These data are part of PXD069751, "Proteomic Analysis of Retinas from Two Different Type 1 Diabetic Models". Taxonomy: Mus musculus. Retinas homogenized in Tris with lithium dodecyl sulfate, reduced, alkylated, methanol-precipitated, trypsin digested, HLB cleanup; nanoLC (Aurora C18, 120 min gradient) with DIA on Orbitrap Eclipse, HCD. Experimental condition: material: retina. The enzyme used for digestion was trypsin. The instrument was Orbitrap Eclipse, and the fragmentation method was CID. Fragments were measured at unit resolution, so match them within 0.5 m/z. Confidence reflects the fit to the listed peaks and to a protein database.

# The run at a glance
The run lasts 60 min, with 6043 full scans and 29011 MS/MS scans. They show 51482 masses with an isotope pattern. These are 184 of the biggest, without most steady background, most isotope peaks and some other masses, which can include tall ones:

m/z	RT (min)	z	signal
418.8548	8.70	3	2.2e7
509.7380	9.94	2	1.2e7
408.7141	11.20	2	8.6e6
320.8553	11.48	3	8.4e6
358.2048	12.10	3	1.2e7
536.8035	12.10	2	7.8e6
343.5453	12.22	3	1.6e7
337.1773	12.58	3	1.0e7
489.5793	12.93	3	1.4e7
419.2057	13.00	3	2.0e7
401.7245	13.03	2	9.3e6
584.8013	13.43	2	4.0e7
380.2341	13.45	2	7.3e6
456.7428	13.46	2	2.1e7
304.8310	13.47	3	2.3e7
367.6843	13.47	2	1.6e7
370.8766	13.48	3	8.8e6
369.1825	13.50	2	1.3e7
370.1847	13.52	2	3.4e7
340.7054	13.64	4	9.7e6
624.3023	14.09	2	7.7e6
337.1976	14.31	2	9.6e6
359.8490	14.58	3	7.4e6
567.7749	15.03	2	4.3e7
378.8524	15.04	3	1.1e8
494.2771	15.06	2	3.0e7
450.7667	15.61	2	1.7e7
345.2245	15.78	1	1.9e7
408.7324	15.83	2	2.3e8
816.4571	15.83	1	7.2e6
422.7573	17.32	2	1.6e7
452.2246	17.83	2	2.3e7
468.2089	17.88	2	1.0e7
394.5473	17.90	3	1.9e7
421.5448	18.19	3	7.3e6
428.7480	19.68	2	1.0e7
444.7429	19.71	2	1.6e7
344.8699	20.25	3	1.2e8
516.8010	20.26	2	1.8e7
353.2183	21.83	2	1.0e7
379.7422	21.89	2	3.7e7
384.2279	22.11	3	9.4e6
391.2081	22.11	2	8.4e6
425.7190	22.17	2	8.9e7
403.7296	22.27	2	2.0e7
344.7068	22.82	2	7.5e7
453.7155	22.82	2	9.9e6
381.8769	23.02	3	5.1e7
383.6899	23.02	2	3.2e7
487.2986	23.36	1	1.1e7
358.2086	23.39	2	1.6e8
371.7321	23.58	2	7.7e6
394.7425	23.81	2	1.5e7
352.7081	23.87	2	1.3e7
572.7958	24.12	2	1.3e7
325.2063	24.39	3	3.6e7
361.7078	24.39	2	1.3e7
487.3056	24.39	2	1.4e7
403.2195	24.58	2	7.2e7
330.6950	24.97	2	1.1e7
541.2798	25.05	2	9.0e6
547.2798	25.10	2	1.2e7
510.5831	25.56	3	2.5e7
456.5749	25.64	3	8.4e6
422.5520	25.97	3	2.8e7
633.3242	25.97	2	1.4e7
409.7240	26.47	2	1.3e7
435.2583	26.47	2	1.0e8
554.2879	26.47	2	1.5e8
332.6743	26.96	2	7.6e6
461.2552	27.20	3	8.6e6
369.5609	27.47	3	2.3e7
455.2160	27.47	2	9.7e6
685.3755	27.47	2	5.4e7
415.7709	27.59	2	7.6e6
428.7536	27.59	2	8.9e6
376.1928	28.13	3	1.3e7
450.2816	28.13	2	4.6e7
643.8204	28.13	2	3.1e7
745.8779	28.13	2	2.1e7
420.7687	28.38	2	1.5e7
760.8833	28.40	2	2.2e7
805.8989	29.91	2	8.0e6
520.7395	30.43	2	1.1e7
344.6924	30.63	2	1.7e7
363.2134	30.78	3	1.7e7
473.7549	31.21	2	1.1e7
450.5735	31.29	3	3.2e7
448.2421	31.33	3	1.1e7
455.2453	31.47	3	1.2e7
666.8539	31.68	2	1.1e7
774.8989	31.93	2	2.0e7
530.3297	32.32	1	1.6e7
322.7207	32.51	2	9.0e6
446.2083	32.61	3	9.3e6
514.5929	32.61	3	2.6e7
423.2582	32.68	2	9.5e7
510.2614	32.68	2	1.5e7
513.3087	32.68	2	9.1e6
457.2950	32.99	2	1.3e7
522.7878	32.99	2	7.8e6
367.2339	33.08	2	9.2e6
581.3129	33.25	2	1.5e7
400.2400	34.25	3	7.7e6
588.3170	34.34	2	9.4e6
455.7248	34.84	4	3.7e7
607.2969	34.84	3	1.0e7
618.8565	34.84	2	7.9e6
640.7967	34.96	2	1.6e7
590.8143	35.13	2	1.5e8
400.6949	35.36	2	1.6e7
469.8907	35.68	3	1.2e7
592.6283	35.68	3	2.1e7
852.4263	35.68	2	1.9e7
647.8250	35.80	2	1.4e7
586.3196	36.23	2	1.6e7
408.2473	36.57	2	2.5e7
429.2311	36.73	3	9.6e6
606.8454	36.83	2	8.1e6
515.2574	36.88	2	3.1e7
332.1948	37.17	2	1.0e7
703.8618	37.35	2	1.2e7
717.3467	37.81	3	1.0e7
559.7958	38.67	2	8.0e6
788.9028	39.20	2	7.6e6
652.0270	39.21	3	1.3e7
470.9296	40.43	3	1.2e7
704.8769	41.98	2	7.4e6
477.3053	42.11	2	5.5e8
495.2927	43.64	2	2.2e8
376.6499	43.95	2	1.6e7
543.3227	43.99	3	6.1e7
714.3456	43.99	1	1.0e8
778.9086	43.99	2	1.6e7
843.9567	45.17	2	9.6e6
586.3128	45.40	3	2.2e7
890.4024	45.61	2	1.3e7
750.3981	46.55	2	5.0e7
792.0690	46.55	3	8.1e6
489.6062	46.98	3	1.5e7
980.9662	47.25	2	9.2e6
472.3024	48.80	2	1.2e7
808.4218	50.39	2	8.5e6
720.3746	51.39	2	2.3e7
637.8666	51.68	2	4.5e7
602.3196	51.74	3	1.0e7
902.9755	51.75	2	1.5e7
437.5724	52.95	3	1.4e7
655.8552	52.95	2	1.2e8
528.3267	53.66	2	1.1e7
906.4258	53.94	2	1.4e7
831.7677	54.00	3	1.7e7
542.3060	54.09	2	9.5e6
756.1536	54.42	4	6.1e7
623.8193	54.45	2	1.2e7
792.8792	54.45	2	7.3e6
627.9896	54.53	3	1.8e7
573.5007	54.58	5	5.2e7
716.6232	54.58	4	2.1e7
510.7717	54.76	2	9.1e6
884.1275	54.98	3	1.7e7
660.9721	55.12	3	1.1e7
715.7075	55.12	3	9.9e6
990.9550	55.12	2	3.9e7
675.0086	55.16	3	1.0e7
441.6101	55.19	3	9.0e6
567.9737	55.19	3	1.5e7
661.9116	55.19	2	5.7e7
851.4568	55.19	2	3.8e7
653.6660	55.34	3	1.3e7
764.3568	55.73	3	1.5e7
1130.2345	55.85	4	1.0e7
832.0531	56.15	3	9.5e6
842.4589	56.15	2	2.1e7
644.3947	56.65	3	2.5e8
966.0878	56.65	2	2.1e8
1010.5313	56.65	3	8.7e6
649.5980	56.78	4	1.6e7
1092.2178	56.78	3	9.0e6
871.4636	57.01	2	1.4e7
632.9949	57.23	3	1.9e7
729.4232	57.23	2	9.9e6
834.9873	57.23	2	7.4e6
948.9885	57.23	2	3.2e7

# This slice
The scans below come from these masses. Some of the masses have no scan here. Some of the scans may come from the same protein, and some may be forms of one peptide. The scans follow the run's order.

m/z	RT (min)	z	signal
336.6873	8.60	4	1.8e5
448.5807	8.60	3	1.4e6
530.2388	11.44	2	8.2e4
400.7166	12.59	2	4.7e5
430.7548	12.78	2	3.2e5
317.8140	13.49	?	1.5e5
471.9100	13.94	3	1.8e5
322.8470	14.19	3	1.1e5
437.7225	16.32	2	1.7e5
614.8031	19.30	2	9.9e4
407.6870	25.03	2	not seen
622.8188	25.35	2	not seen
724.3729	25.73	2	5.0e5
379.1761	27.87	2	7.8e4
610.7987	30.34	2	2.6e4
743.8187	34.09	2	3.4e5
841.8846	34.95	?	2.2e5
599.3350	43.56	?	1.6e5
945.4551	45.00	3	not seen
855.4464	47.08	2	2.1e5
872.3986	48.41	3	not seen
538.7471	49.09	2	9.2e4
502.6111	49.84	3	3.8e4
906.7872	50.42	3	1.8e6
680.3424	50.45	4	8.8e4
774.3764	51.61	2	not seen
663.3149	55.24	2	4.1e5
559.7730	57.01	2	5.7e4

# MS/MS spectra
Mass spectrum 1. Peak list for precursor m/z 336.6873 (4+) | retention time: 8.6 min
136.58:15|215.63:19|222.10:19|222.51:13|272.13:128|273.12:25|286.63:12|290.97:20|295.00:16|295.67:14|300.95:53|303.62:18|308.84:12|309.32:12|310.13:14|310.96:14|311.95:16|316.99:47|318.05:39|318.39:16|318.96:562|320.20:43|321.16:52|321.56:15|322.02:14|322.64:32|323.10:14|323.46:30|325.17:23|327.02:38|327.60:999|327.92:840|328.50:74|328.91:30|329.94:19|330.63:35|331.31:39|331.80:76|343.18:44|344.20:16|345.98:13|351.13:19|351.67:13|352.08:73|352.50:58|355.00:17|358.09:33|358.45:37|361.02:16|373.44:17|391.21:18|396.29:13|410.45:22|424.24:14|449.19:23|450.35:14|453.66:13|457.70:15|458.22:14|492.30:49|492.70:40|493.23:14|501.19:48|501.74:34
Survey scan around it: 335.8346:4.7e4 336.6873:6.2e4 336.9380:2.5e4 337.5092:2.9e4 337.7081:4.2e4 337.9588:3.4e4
What each peak is:
ion	m/z
y2	272.13
y3	343.18
Top hit: KPTSTKPSSSAPR (confidence 90%)

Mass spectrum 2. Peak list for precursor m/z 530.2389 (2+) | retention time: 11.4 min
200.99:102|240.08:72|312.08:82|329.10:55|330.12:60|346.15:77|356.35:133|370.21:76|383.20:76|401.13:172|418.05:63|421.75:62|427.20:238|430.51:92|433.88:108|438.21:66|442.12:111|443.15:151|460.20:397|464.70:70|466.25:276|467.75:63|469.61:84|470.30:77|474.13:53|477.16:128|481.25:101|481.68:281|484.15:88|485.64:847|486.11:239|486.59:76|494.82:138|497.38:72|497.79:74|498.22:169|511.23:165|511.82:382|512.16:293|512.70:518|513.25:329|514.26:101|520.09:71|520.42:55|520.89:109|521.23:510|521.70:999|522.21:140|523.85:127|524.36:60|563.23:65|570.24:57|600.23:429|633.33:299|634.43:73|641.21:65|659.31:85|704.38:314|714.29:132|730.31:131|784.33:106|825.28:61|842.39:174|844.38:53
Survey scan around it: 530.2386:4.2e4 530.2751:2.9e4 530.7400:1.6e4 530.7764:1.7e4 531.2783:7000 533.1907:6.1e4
What each peak is:
ion	m/z
precursor-18^2	521.70
b6	600.23
y4	460.20
b5-17	512.16
b8	842.39
b4	401.13
b5-18	511.23
y4-17	443.15
b7	714.29
y7	730.31
y4-18	442.12
b2	200.99
y6	659.31
b3-18	312.08
y3	346.15
b4-18	383.20
b8-17	825.28
b3	330.12
y3-17	329.10
Top hit: EAEAQANQQA (confidence 99%)

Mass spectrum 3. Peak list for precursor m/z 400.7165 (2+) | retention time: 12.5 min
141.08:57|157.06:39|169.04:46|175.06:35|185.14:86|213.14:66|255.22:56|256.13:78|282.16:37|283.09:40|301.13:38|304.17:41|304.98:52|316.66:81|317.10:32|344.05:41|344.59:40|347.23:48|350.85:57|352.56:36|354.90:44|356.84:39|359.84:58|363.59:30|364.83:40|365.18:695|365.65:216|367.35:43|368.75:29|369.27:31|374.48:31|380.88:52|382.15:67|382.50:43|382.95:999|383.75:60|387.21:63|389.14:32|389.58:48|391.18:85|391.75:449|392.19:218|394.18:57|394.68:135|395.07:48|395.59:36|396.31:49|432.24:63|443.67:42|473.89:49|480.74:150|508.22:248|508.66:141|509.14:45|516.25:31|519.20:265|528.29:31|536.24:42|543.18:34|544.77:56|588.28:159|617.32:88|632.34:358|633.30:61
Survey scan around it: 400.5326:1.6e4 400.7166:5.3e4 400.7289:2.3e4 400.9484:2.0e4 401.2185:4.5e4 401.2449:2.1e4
What each peak is:
ion	m/z
y6^2	365.18
precursor-18^2	391.75
y5	632.34
y4	519.20
y5^2	316.66
y3	432.24
y5 13C	633.30
a2	141.08
b2	169.04
y2	304.17
b3	282.16
y1	175.06
b4	369.27
Top hit: APLSQER (confidence 99%)

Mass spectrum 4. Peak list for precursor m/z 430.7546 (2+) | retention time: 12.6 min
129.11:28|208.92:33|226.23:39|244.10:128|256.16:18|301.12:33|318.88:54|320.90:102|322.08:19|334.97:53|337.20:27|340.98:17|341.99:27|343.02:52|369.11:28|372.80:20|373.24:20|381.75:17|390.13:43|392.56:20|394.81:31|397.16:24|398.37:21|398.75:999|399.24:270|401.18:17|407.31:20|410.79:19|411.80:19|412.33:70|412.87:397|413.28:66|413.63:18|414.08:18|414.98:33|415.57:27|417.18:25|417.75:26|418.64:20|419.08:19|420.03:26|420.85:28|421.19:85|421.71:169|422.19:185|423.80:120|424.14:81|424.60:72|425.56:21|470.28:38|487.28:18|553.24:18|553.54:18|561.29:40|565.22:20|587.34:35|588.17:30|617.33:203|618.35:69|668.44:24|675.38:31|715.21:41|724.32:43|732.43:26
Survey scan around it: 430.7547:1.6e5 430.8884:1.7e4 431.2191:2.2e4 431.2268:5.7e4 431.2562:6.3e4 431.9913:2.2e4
What each peak is:
ion	m/z
b5	617.33
precursor-18^2	421.71
y2	244.10
b5 13C	618.35
y1-18	129.11
y6	732.43
Top hit: KTKC[+57.0215]VPK (confidence 75%)

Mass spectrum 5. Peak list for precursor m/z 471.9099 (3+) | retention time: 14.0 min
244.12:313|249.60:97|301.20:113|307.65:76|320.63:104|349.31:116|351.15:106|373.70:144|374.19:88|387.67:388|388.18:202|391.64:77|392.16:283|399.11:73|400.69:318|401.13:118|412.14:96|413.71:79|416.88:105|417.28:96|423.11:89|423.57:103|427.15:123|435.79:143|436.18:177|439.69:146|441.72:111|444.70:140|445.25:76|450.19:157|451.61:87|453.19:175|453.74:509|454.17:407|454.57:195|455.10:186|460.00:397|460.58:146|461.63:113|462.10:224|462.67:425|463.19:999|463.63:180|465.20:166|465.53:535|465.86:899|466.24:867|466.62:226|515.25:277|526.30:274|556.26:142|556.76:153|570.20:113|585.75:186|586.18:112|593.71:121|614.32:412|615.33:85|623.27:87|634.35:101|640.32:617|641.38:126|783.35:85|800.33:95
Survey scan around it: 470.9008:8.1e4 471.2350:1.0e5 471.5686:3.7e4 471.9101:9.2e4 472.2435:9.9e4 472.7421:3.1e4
What each peak is:
ion	m/z
precursor-18^3	465.86
y7	640.32
b6	614.32
b7^2	387.67
y8^2	400.69
y2	244.12
b5	515.25
y6	526.30
b12^2	585.75
y9^2	450.19
b8^2	444.70
y7 13C	641.38
y12^2	593.71
y7^2	320.63
b13^2 or y13-18^2	634.35
y4	412.14
y8	800.33
b6 13C	615.33
y8-18^2	391.64
b6^2	307.65
Top hit: KVGTEVC[+57.0215]NGGPAPK (confidence 99%)

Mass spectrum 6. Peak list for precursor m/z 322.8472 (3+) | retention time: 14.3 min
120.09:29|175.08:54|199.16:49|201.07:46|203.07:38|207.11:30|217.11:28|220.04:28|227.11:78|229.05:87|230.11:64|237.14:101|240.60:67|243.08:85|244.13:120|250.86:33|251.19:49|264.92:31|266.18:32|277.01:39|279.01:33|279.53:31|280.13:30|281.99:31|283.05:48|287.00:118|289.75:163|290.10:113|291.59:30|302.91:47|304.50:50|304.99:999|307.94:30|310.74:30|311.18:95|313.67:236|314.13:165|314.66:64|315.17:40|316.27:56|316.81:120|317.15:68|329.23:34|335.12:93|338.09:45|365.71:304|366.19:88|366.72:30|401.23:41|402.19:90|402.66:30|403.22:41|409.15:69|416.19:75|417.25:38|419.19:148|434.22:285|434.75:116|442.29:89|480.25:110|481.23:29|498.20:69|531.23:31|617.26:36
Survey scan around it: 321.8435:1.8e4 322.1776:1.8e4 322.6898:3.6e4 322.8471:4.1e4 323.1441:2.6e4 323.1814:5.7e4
What each peak is:
ion	m/z
y6^2	365.71
y7^2	434.22
b4^2	244.13
y7^3	290.10
y4	480.25
b2	237.14
y3	409.15
y1	175.08
y2	338.09
y5	617.26
y4 13C	481.23
Top hit: VHIHAAYR (confidence 99%)

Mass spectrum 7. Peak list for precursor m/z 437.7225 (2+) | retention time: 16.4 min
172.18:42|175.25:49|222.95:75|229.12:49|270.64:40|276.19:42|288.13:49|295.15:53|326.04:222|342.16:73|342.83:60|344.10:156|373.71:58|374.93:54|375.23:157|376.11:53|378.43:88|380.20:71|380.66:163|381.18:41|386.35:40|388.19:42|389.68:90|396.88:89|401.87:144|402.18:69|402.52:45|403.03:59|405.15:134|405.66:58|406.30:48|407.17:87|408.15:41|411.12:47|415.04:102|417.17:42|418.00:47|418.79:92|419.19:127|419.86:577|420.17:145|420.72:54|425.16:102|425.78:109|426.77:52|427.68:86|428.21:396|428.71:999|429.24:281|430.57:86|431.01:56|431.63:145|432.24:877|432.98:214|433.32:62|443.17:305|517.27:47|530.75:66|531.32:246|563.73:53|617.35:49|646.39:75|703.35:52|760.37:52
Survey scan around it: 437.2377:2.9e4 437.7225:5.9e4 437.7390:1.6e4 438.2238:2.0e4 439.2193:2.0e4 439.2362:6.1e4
What each peak is:
ion	m/z
precursor-18^2	428.71
y4	432.24
b6	443.17
y5	531.32
b5-18	326.04
y8^2	380.66
y3	375.23
b5	344.10
b6-18	425.16
y6	646.39
y3 13C	376.11
y7	703.35
y8	760.37
y1	175.25
y2	288.13
b4	229.12
b3	172.18
Top hit: GGGGDVGSLR (confidence 99%)

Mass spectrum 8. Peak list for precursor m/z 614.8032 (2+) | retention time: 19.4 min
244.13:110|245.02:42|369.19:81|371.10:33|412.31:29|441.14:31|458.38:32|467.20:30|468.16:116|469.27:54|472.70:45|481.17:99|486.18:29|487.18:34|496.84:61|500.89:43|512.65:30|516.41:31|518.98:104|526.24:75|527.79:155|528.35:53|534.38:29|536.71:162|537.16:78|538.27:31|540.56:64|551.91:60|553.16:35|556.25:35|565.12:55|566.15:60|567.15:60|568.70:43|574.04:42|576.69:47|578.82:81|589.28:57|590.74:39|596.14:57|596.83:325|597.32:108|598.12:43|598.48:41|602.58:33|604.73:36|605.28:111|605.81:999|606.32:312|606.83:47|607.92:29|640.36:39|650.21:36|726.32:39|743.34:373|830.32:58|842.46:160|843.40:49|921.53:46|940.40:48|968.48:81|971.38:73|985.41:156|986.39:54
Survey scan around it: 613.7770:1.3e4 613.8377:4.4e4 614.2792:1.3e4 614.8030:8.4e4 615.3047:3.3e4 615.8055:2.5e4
Relative to scan 5, this peptide measures about 185.12 Da lighter. Recurring here: scan 5's y2, y4, y6 and y7.
What each peak is:
ion	m/z
precursor-18^2	605.81
y8	743.34
y11^2	536.71
y9	842.46
b11	985.41
y11-18^2	527.79
b5-18	468.16
y2	244.13
b4-18	369.19
b11-17	968.48
y6	526.24
y10	971.38
b6	589.28
b11 13C	986.39
y9 13C	843.40
y8-17	726.32
y7	640.36
y4	412.31
b5	486.18
Top hit: VGTEVCNGGPAPK (confidence 99%)

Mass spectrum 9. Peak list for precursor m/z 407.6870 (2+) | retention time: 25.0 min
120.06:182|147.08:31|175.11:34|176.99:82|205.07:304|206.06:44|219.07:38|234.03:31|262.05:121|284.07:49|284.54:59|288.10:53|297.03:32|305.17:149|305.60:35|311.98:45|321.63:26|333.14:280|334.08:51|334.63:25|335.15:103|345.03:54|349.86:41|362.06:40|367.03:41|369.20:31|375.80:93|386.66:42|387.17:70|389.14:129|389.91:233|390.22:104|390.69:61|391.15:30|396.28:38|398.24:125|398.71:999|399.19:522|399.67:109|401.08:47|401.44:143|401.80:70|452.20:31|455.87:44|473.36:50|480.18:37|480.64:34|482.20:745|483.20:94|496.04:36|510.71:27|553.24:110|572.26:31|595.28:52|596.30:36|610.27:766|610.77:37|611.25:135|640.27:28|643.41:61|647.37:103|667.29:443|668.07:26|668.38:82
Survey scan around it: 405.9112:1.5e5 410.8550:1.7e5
What each peak is:
ion	m/z
precursor-18^2	398.71
y5	610.27
y3	482.20
y6	667.29
b2	205.07
b4	333.14
a4	305.17
b3	262.05
y4	553.24
y2	335.15
y3 13C	483.20
a2	176.99
b5	480.18
y1	175.11
a3	234.03
a5	452.20
b6	640.27
Top hit: FGGAFC[+57.0215]R (confidence 99%)

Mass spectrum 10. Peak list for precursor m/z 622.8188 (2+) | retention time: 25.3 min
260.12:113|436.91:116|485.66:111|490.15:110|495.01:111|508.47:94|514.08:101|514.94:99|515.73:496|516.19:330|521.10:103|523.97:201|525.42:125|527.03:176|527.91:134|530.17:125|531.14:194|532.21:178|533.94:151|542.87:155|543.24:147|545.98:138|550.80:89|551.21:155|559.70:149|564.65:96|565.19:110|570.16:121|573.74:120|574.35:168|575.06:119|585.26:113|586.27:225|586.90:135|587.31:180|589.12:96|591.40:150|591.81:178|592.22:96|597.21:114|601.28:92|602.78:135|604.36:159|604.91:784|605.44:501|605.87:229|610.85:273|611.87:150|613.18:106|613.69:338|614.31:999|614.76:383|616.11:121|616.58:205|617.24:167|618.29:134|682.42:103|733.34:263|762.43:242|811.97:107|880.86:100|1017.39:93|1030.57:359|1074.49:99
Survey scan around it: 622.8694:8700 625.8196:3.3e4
What each peak is:
ion	m/z
precursor-17^2	614.76
precursor-18^2	613.69
b5	516.19
b6	617.24
Top hit: SPM[+15.9949]PSTLPRDK (confidence 90%)

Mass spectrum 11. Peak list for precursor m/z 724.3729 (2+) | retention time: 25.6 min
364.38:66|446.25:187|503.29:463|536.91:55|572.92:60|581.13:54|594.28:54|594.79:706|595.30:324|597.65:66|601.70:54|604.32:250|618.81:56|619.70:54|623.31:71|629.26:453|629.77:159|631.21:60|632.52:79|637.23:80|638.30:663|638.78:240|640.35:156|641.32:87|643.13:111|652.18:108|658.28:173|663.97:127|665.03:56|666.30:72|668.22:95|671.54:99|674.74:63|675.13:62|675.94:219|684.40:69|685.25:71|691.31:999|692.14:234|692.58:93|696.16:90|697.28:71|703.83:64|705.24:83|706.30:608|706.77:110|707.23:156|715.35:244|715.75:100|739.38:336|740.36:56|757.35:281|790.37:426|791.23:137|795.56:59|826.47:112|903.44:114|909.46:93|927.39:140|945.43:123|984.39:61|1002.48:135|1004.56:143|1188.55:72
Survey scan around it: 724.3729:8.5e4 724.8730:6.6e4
What each peak is:
ion	m/z
y7	691.31
y12^2	594.79
y13^2	638.30
y5	503.29
y13-18^2	629.26
y8	790.37
b8-18	739.38
b8	757.35
y6	604.32
precursor-18^2	715.35
y7 13C	692.14
y4	446.25
b7	658.28
b7-18	640.35
y10	1004.56
b10-18	927.39
y8 13C	791.23
b11	1002.48
b10	945.43
y9	903.44
b9-18	826.47
y12	1188.55
b11-18	984.39
b8-18 13C	740.36
Top hit: ATSPSTLVSTGPSSR (confidence 99%)

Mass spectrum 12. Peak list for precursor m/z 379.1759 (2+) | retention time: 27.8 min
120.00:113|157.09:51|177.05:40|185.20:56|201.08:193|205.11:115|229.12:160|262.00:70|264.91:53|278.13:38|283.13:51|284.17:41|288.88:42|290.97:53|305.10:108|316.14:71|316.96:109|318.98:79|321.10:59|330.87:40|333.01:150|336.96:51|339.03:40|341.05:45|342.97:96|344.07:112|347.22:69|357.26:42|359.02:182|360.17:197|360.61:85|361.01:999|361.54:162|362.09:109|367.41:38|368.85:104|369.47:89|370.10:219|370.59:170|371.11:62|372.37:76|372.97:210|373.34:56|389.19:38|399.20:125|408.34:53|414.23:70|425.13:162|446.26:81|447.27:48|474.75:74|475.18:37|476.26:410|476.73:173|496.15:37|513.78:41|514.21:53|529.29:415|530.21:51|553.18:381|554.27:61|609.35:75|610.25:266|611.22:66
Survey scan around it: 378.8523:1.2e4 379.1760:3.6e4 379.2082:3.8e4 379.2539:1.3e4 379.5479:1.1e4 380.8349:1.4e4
Compared with scan 9, the neutral mass is about 57.02 Da lighter. Shared peaks include that scan's b2, b3 and b4. Moved by the same mass: that scan's y2 to 278.13, y3 to 425.13, y4 to 496.15, y5 to 553.18, y6 to 610.25.
What each peak is:
ion	m/z
y5	553.18
y6	610.25
precursor-18^2	370.10
y3	425.13
b4	333.01
b2	205.11
b3	262.00
y6 13C	611.22
y5 13C	554.27
y1-18	157.09
a2	177.05
y2	278.13
y4	496.15
Top hit: FGGAFCR (confidence 98%)

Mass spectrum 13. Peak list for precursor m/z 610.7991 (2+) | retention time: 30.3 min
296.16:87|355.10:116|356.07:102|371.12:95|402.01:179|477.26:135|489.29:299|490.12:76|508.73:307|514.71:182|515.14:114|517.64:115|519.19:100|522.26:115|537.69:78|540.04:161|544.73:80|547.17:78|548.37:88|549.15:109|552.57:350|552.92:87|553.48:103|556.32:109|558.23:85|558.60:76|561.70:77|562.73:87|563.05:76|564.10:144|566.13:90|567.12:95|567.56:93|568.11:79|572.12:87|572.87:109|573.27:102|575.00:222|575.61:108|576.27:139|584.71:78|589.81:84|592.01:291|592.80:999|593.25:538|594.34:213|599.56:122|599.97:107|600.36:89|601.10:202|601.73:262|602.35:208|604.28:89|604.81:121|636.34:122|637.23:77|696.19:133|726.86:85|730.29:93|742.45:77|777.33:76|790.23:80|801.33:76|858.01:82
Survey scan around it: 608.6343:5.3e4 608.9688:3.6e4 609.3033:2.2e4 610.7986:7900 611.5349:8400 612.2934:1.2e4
What each peak is:
ion	m/z
y4	489.29
precursor-18^2	601.73
y5	636.34
b7-18	801.33
y4 13C	490.12
Top hit: EPEQTFSLNR (confidence 90%)

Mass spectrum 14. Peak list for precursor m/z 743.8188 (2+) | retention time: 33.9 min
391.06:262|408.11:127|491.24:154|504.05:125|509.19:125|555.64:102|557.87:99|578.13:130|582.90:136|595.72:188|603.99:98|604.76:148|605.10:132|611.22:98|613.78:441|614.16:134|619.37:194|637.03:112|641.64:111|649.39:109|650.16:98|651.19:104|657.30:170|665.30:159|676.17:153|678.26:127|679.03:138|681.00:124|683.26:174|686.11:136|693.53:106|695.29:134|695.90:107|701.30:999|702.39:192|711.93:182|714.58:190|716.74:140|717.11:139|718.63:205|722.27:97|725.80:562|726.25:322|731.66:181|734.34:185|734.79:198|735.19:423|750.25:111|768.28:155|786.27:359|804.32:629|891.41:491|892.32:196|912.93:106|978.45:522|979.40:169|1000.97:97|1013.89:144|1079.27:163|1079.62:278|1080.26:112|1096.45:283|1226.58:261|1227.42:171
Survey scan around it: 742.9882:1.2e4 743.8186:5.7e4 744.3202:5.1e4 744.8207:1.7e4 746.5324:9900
What each peak is:
ion	m/z
y6	701.30
y7	804.32
y9	978.45
y8	891.41
y11^2	613.78
precursor-18^2	735.19
b7	786.27
b10	1096.45
y10	1079.62
y11	1226.58
y8 13C	892.32
y6 13C	702.39
b6	683.26
y11 13C	1227.42
b6-18	665.30
b7-18	768.28
b4-18	491.24
b5-18	578.13
y12^2	678.26
b3	408.11
b4	509.19
Top hit: MEFTSSCPNVSER (confidence 99%)

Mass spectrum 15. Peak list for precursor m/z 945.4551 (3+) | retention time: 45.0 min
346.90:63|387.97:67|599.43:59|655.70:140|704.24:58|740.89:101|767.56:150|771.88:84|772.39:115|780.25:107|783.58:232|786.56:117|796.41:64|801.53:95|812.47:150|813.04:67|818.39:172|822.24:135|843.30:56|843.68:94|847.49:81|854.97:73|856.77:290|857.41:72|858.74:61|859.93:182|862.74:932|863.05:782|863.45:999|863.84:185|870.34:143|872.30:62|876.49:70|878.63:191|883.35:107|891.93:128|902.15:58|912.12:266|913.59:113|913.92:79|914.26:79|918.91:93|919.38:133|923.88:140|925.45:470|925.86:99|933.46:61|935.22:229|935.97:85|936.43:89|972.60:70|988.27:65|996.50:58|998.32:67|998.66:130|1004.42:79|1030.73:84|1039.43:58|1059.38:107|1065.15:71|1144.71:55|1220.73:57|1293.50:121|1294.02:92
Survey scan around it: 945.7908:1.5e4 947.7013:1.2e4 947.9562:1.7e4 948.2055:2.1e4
What each peak is: no ion series assigned
Top hit: no peptide assigned

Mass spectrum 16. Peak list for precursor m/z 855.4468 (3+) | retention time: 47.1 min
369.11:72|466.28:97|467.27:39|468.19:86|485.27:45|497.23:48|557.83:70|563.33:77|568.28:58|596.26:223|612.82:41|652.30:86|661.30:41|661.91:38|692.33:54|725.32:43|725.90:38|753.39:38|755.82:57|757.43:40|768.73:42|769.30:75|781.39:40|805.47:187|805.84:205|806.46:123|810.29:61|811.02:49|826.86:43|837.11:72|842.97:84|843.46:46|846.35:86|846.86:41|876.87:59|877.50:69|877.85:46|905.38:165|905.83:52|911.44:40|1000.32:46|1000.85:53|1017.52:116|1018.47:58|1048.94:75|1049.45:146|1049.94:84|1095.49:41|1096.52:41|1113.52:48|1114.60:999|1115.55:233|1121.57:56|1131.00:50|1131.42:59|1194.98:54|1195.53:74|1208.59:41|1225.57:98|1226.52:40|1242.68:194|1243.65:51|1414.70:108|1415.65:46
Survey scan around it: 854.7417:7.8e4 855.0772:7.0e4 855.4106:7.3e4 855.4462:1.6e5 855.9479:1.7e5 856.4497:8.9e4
What each peak is:
ion	m/z
a4	466.28
y12-18^2	652.30
b5-18	563.33
b21^2	1121.57
b11	1113.52
b11-17	1096.52
b23^2	1208.59
b7	781.39
Top hit: AERHSSLSSSAKPERHTPVSPSSK as its M+2 isotope (confidence 75%) / AARAPLPLPAGSSGGEPEGDAVAGFLR as its M+1 isotope (confidence 5%)
The evidence is split between these peptides.

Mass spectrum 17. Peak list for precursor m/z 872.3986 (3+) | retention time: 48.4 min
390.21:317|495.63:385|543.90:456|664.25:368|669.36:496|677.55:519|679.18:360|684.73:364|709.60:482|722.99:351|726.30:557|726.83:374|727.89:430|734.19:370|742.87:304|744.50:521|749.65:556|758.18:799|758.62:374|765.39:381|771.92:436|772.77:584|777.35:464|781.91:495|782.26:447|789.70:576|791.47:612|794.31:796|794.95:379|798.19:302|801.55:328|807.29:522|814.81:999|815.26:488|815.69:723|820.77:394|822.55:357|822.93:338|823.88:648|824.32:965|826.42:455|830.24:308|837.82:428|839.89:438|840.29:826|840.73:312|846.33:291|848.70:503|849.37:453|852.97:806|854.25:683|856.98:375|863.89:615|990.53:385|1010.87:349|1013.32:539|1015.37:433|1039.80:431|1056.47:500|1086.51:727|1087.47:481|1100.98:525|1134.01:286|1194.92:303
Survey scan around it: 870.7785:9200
What each peak is:
ion	m/z
y10	1086.51
y13^2	726.30
y10 13C	1087.47
b10	990.53
b15^2	765.39
y16^2	856.98
y3	390.21
Top hit: TNSAENNTASSSMAYPNLVAMASQR (confidence 90%)

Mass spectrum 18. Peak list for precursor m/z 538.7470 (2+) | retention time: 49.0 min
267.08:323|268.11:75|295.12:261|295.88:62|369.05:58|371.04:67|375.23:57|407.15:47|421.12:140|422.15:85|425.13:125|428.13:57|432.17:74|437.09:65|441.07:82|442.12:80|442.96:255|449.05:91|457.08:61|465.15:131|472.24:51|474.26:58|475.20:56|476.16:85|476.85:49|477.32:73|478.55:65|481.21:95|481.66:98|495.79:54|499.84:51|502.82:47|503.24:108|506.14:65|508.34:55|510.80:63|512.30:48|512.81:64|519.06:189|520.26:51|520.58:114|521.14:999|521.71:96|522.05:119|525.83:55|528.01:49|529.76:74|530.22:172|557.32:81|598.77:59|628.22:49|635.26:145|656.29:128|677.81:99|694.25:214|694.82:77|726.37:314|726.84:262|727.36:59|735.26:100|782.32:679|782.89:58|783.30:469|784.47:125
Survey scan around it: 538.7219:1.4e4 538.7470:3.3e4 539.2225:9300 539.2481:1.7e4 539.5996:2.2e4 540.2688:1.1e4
What each peak is:
ion	m/z
y7	782.32
a2	267.08
b2	295.12
y6	635.26
y4	421.12
y8^2	465.15
b5	656.29
y5-17	503.24
b4	557.32
Top hit: FFFDVGCNK (confidence 99%)

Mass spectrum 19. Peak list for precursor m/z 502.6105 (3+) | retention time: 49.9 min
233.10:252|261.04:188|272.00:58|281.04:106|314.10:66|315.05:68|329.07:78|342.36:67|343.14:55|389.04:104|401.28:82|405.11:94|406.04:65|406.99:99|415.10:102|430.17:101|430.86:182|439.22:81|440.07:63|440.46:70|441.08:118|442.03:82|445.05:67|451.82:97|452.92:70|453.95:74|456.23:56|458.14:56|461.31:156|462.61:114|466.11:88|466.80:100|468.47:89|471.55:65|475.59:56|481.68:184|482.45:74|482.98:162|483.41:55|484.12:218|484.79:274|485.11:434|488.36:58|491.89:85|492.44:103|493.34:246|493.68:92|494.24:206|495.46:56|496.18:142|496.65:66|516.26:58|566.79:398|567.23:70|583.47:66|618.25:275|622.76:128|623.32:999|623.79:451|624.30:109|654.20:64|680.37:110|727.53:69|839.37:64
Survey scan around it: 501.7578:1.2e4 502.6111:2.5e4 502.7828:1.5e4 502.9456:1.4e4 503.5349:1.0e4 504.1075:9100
What each peak is: no ion series assigned
Top hit: no reliable match

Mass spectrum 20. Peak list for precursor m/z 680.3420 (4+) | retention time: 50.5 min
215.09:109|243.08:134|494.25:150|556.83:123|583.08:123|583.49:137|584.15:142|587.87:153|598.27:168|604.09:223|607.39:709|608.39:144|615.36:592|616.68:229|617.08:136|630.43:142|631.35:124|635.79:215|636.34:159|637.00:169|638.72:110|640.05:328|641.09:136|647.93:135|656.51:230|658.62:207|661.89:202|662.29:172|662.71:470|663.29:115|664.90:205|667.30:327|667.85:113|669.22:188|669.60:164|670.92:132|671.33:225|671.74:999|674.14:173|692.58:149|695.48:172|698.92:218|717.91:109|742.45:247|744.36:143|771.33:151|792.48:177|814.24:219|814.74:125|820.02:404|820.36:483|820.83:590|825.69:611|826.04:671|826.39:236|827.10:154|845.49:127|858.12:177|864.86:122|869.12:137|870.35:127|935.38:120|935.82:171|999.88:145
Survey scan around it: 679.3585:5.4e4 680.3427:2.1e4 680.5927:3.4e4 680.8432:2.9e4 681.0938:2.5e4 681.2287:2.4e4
What each peak is:
ion	m/z
y5	607.39
y24^3	826.04
b16^2	820.83
y4	494.25
b20^2	999.88
y5 13C	608.39
b2	243.08
a2	215.09
Top hit: IEPELEGSSAVTSHDSSTNGLISFIK (confidence 90%)

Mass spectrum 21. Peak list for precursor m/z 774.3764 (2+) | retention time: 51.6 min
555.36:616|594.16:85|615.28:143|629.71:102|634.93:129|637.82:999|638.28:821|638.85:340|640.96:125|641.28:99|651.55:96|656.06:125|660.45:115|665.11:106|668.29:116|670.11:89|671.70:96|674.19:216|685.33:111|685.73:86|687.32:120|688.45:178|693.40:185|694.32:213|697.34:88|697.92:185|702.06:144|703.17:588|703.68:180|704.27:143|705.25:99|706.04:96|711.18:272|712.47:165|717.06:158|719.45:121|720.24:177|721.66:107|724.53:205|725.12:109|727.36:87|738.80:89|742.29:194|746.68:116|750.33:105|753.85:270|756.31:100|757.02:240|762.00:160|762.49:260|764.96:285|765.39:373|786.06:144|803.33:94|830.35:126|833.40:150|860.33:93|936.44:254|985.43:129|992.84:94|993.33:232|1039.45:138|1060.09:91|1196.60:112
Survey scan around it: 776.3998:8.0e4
What each peak is:
ion	m/z
y5	555.36
precursor-18^2	765.39
y8	936.44
b8	993.33
y7	833.40
y10	1196.60
b7-18	860.33
b6-18	697.34
Top hit: TSYFLCYDPPTIK (confidence 80%)

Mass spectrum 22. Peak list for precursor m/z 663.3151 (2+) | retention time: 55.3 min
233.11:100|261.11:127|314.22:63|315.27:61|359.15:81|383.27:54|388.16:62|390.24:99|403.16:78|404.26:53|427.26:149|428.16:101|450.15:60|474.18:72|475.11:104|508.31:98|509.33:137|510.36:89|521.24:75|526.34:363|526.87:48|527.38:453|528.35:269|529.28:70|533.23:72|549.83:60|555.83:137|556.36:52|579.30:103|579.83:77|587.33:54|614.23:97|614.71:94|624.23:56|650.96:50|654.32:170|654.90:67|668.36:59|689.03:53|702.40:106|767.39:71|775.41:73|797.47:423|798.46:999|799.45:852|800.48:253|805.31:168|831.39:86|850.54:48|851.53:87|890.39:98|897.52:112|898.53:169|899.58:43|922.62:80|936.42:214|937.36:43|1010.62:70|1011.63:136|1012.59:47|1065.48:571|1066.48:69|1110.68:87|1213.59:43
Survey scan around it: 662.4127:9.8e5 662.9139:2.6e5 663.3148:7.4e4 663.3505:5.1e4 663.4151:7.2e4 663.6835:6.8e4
What each peak is:
ion	m/z
y9	1065.48
y8	936.42
precursor-18^2	654.32
y7	805.31
b2	261.11
y6	702.40
a2	233.11
b3	390.24
y3	359.15
y7^2	403.16
b4	521.24
y9^2	533.23
y9 13C	1066.48
b5	624.23
y5	587.33
y8 13C	937.36
Top hit: FLEMCDDLLAR (confidence 99%)

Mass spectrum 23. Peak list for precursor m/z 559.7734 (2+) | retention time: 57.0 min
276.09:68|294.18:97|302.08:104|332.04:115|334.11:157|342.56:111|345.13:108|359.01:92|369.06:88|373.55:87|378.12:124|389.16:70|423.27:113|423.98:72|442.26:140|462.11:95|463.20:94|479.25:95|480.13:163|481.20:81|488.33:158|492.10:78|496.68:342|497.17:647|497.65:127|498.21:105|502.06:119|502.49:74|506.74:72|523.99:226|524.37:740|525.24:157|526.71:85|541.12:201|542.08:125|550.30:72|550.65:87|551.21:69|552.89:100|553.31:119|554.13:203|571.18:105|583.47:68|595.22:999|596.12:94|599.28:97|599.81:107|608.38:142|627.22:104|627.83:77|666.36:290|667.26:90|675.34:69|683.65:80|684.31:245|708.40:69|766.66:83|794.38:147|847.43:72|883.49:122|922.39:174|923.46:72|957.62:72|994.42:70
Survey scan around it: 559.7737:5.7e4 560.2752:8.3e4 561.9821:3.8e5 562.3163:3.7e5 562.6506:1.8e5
What each peak is:
ion	m/z
y6	595.22
b5	524.37
b7-18	666.36
b7	684.31
b5 13C	525.24
y3	378.12
b6	627.22
y6 13C	596.12
b7-18 13C	667.26
precursor-18^2	550.65
y5	492.10
a10	957.62
y7	708.40
Top hit: ALLLLCGGEDD (confidence 98%)

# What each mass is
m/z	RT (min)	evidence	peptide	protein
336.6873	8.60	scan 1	KPTSTKPSSSAPR	Map4
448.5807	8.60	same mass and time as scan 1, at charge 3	KPTSTKPSSSAPR	Map4
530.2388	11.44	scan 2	EAEAQANQQA	Sh3bgrl
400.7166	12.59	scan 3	APLSQER	Bsg
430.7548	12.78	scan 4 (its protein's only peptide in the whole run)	KTKC[+57.0215]VPK (uncertain)	Pik3c2g, if the peptide is right (rests on one peptide)
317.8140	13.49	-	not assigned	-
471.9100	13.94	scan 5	KVGTEVC[+57.0215]NGGPAPK	Pde6b
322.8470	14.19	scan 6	VHIHAAYR	Bsg
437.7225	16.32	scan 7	GGGGDVGSLR	Tulp1
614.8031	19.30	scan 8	VGTEVCNGGPAPK	Pde6b
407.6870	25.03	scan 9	FGGAFC[+57.0215]R	Purb
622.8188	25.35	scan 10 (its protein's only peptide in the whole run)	SPM[+15.9949]PSTLPRDK	Arhgap32 (rests on one peptide)
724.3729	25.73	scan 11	ATSPSTLVSTGPSSR	Map4
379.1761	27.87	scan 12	FGGAFCR	Purb
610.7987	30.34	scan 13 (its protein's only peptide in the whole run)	EPEQTFSLNR	Pithd1 (rests on one peptide)
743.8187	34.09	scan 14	MEFTSSCPNVSER	Cryba1
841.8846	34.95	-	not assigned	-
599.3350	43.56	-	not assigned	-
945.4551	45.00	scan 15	not assigned	-
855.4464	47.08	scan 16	AERHSSLSSSAKPERHTPVSPSSK as its M+2 isotope (uncertain)	Ank2, if the peptide is right
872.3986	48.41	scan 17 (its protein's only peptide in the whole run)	TNSAENNTASSSMAYPNLVAMASQR	Igbp1 (rests on one peptide)
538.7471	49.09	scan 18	FFFDVGCNK	Purb
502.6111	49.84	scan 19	not assigned	-
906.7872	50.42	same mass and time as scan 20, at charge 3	IEPELEGSSAVTSHDSSTNGLISFIK	Gpi
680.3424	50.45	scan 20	IEPELEGSSAVTSHDSSTNGLISFIK	Gpi
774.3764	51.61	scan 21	TSYFLCYDPPTIK (uncertain)	Pgm2l1, if the peptide is right
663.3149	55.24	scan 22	FLEMCDDLLAR	Hspa4
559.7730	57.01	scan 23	ALLLLCGGEDD	Anxa5

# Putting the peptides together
- Scans 1 and 11: 2 peptides of Microtubule-associated protein 4 (Map4, P27546). These scans cover residues 783-797 and 880-892 of its 1125 residues.
- Scans 3 and 6: 2 peptides of Basigin (Bsg, P18572). These scans cover residues 28-34 and 79-86 of its 389 residues.
- Scans 5 and 8: 2 peptides of Rod cGMP-specific 3',5'-cyclic phosphodiesterase subunit beta (Pde6b, P23440). These scans cover residues 836-849 of its 856 residues.
- Scans 9, 12 and 18: 2 peptides of Transcriptional regulator protein Pur-beta (Purb, O35295). These scans cover residues 244-252 and 280-286 of its 324 residues.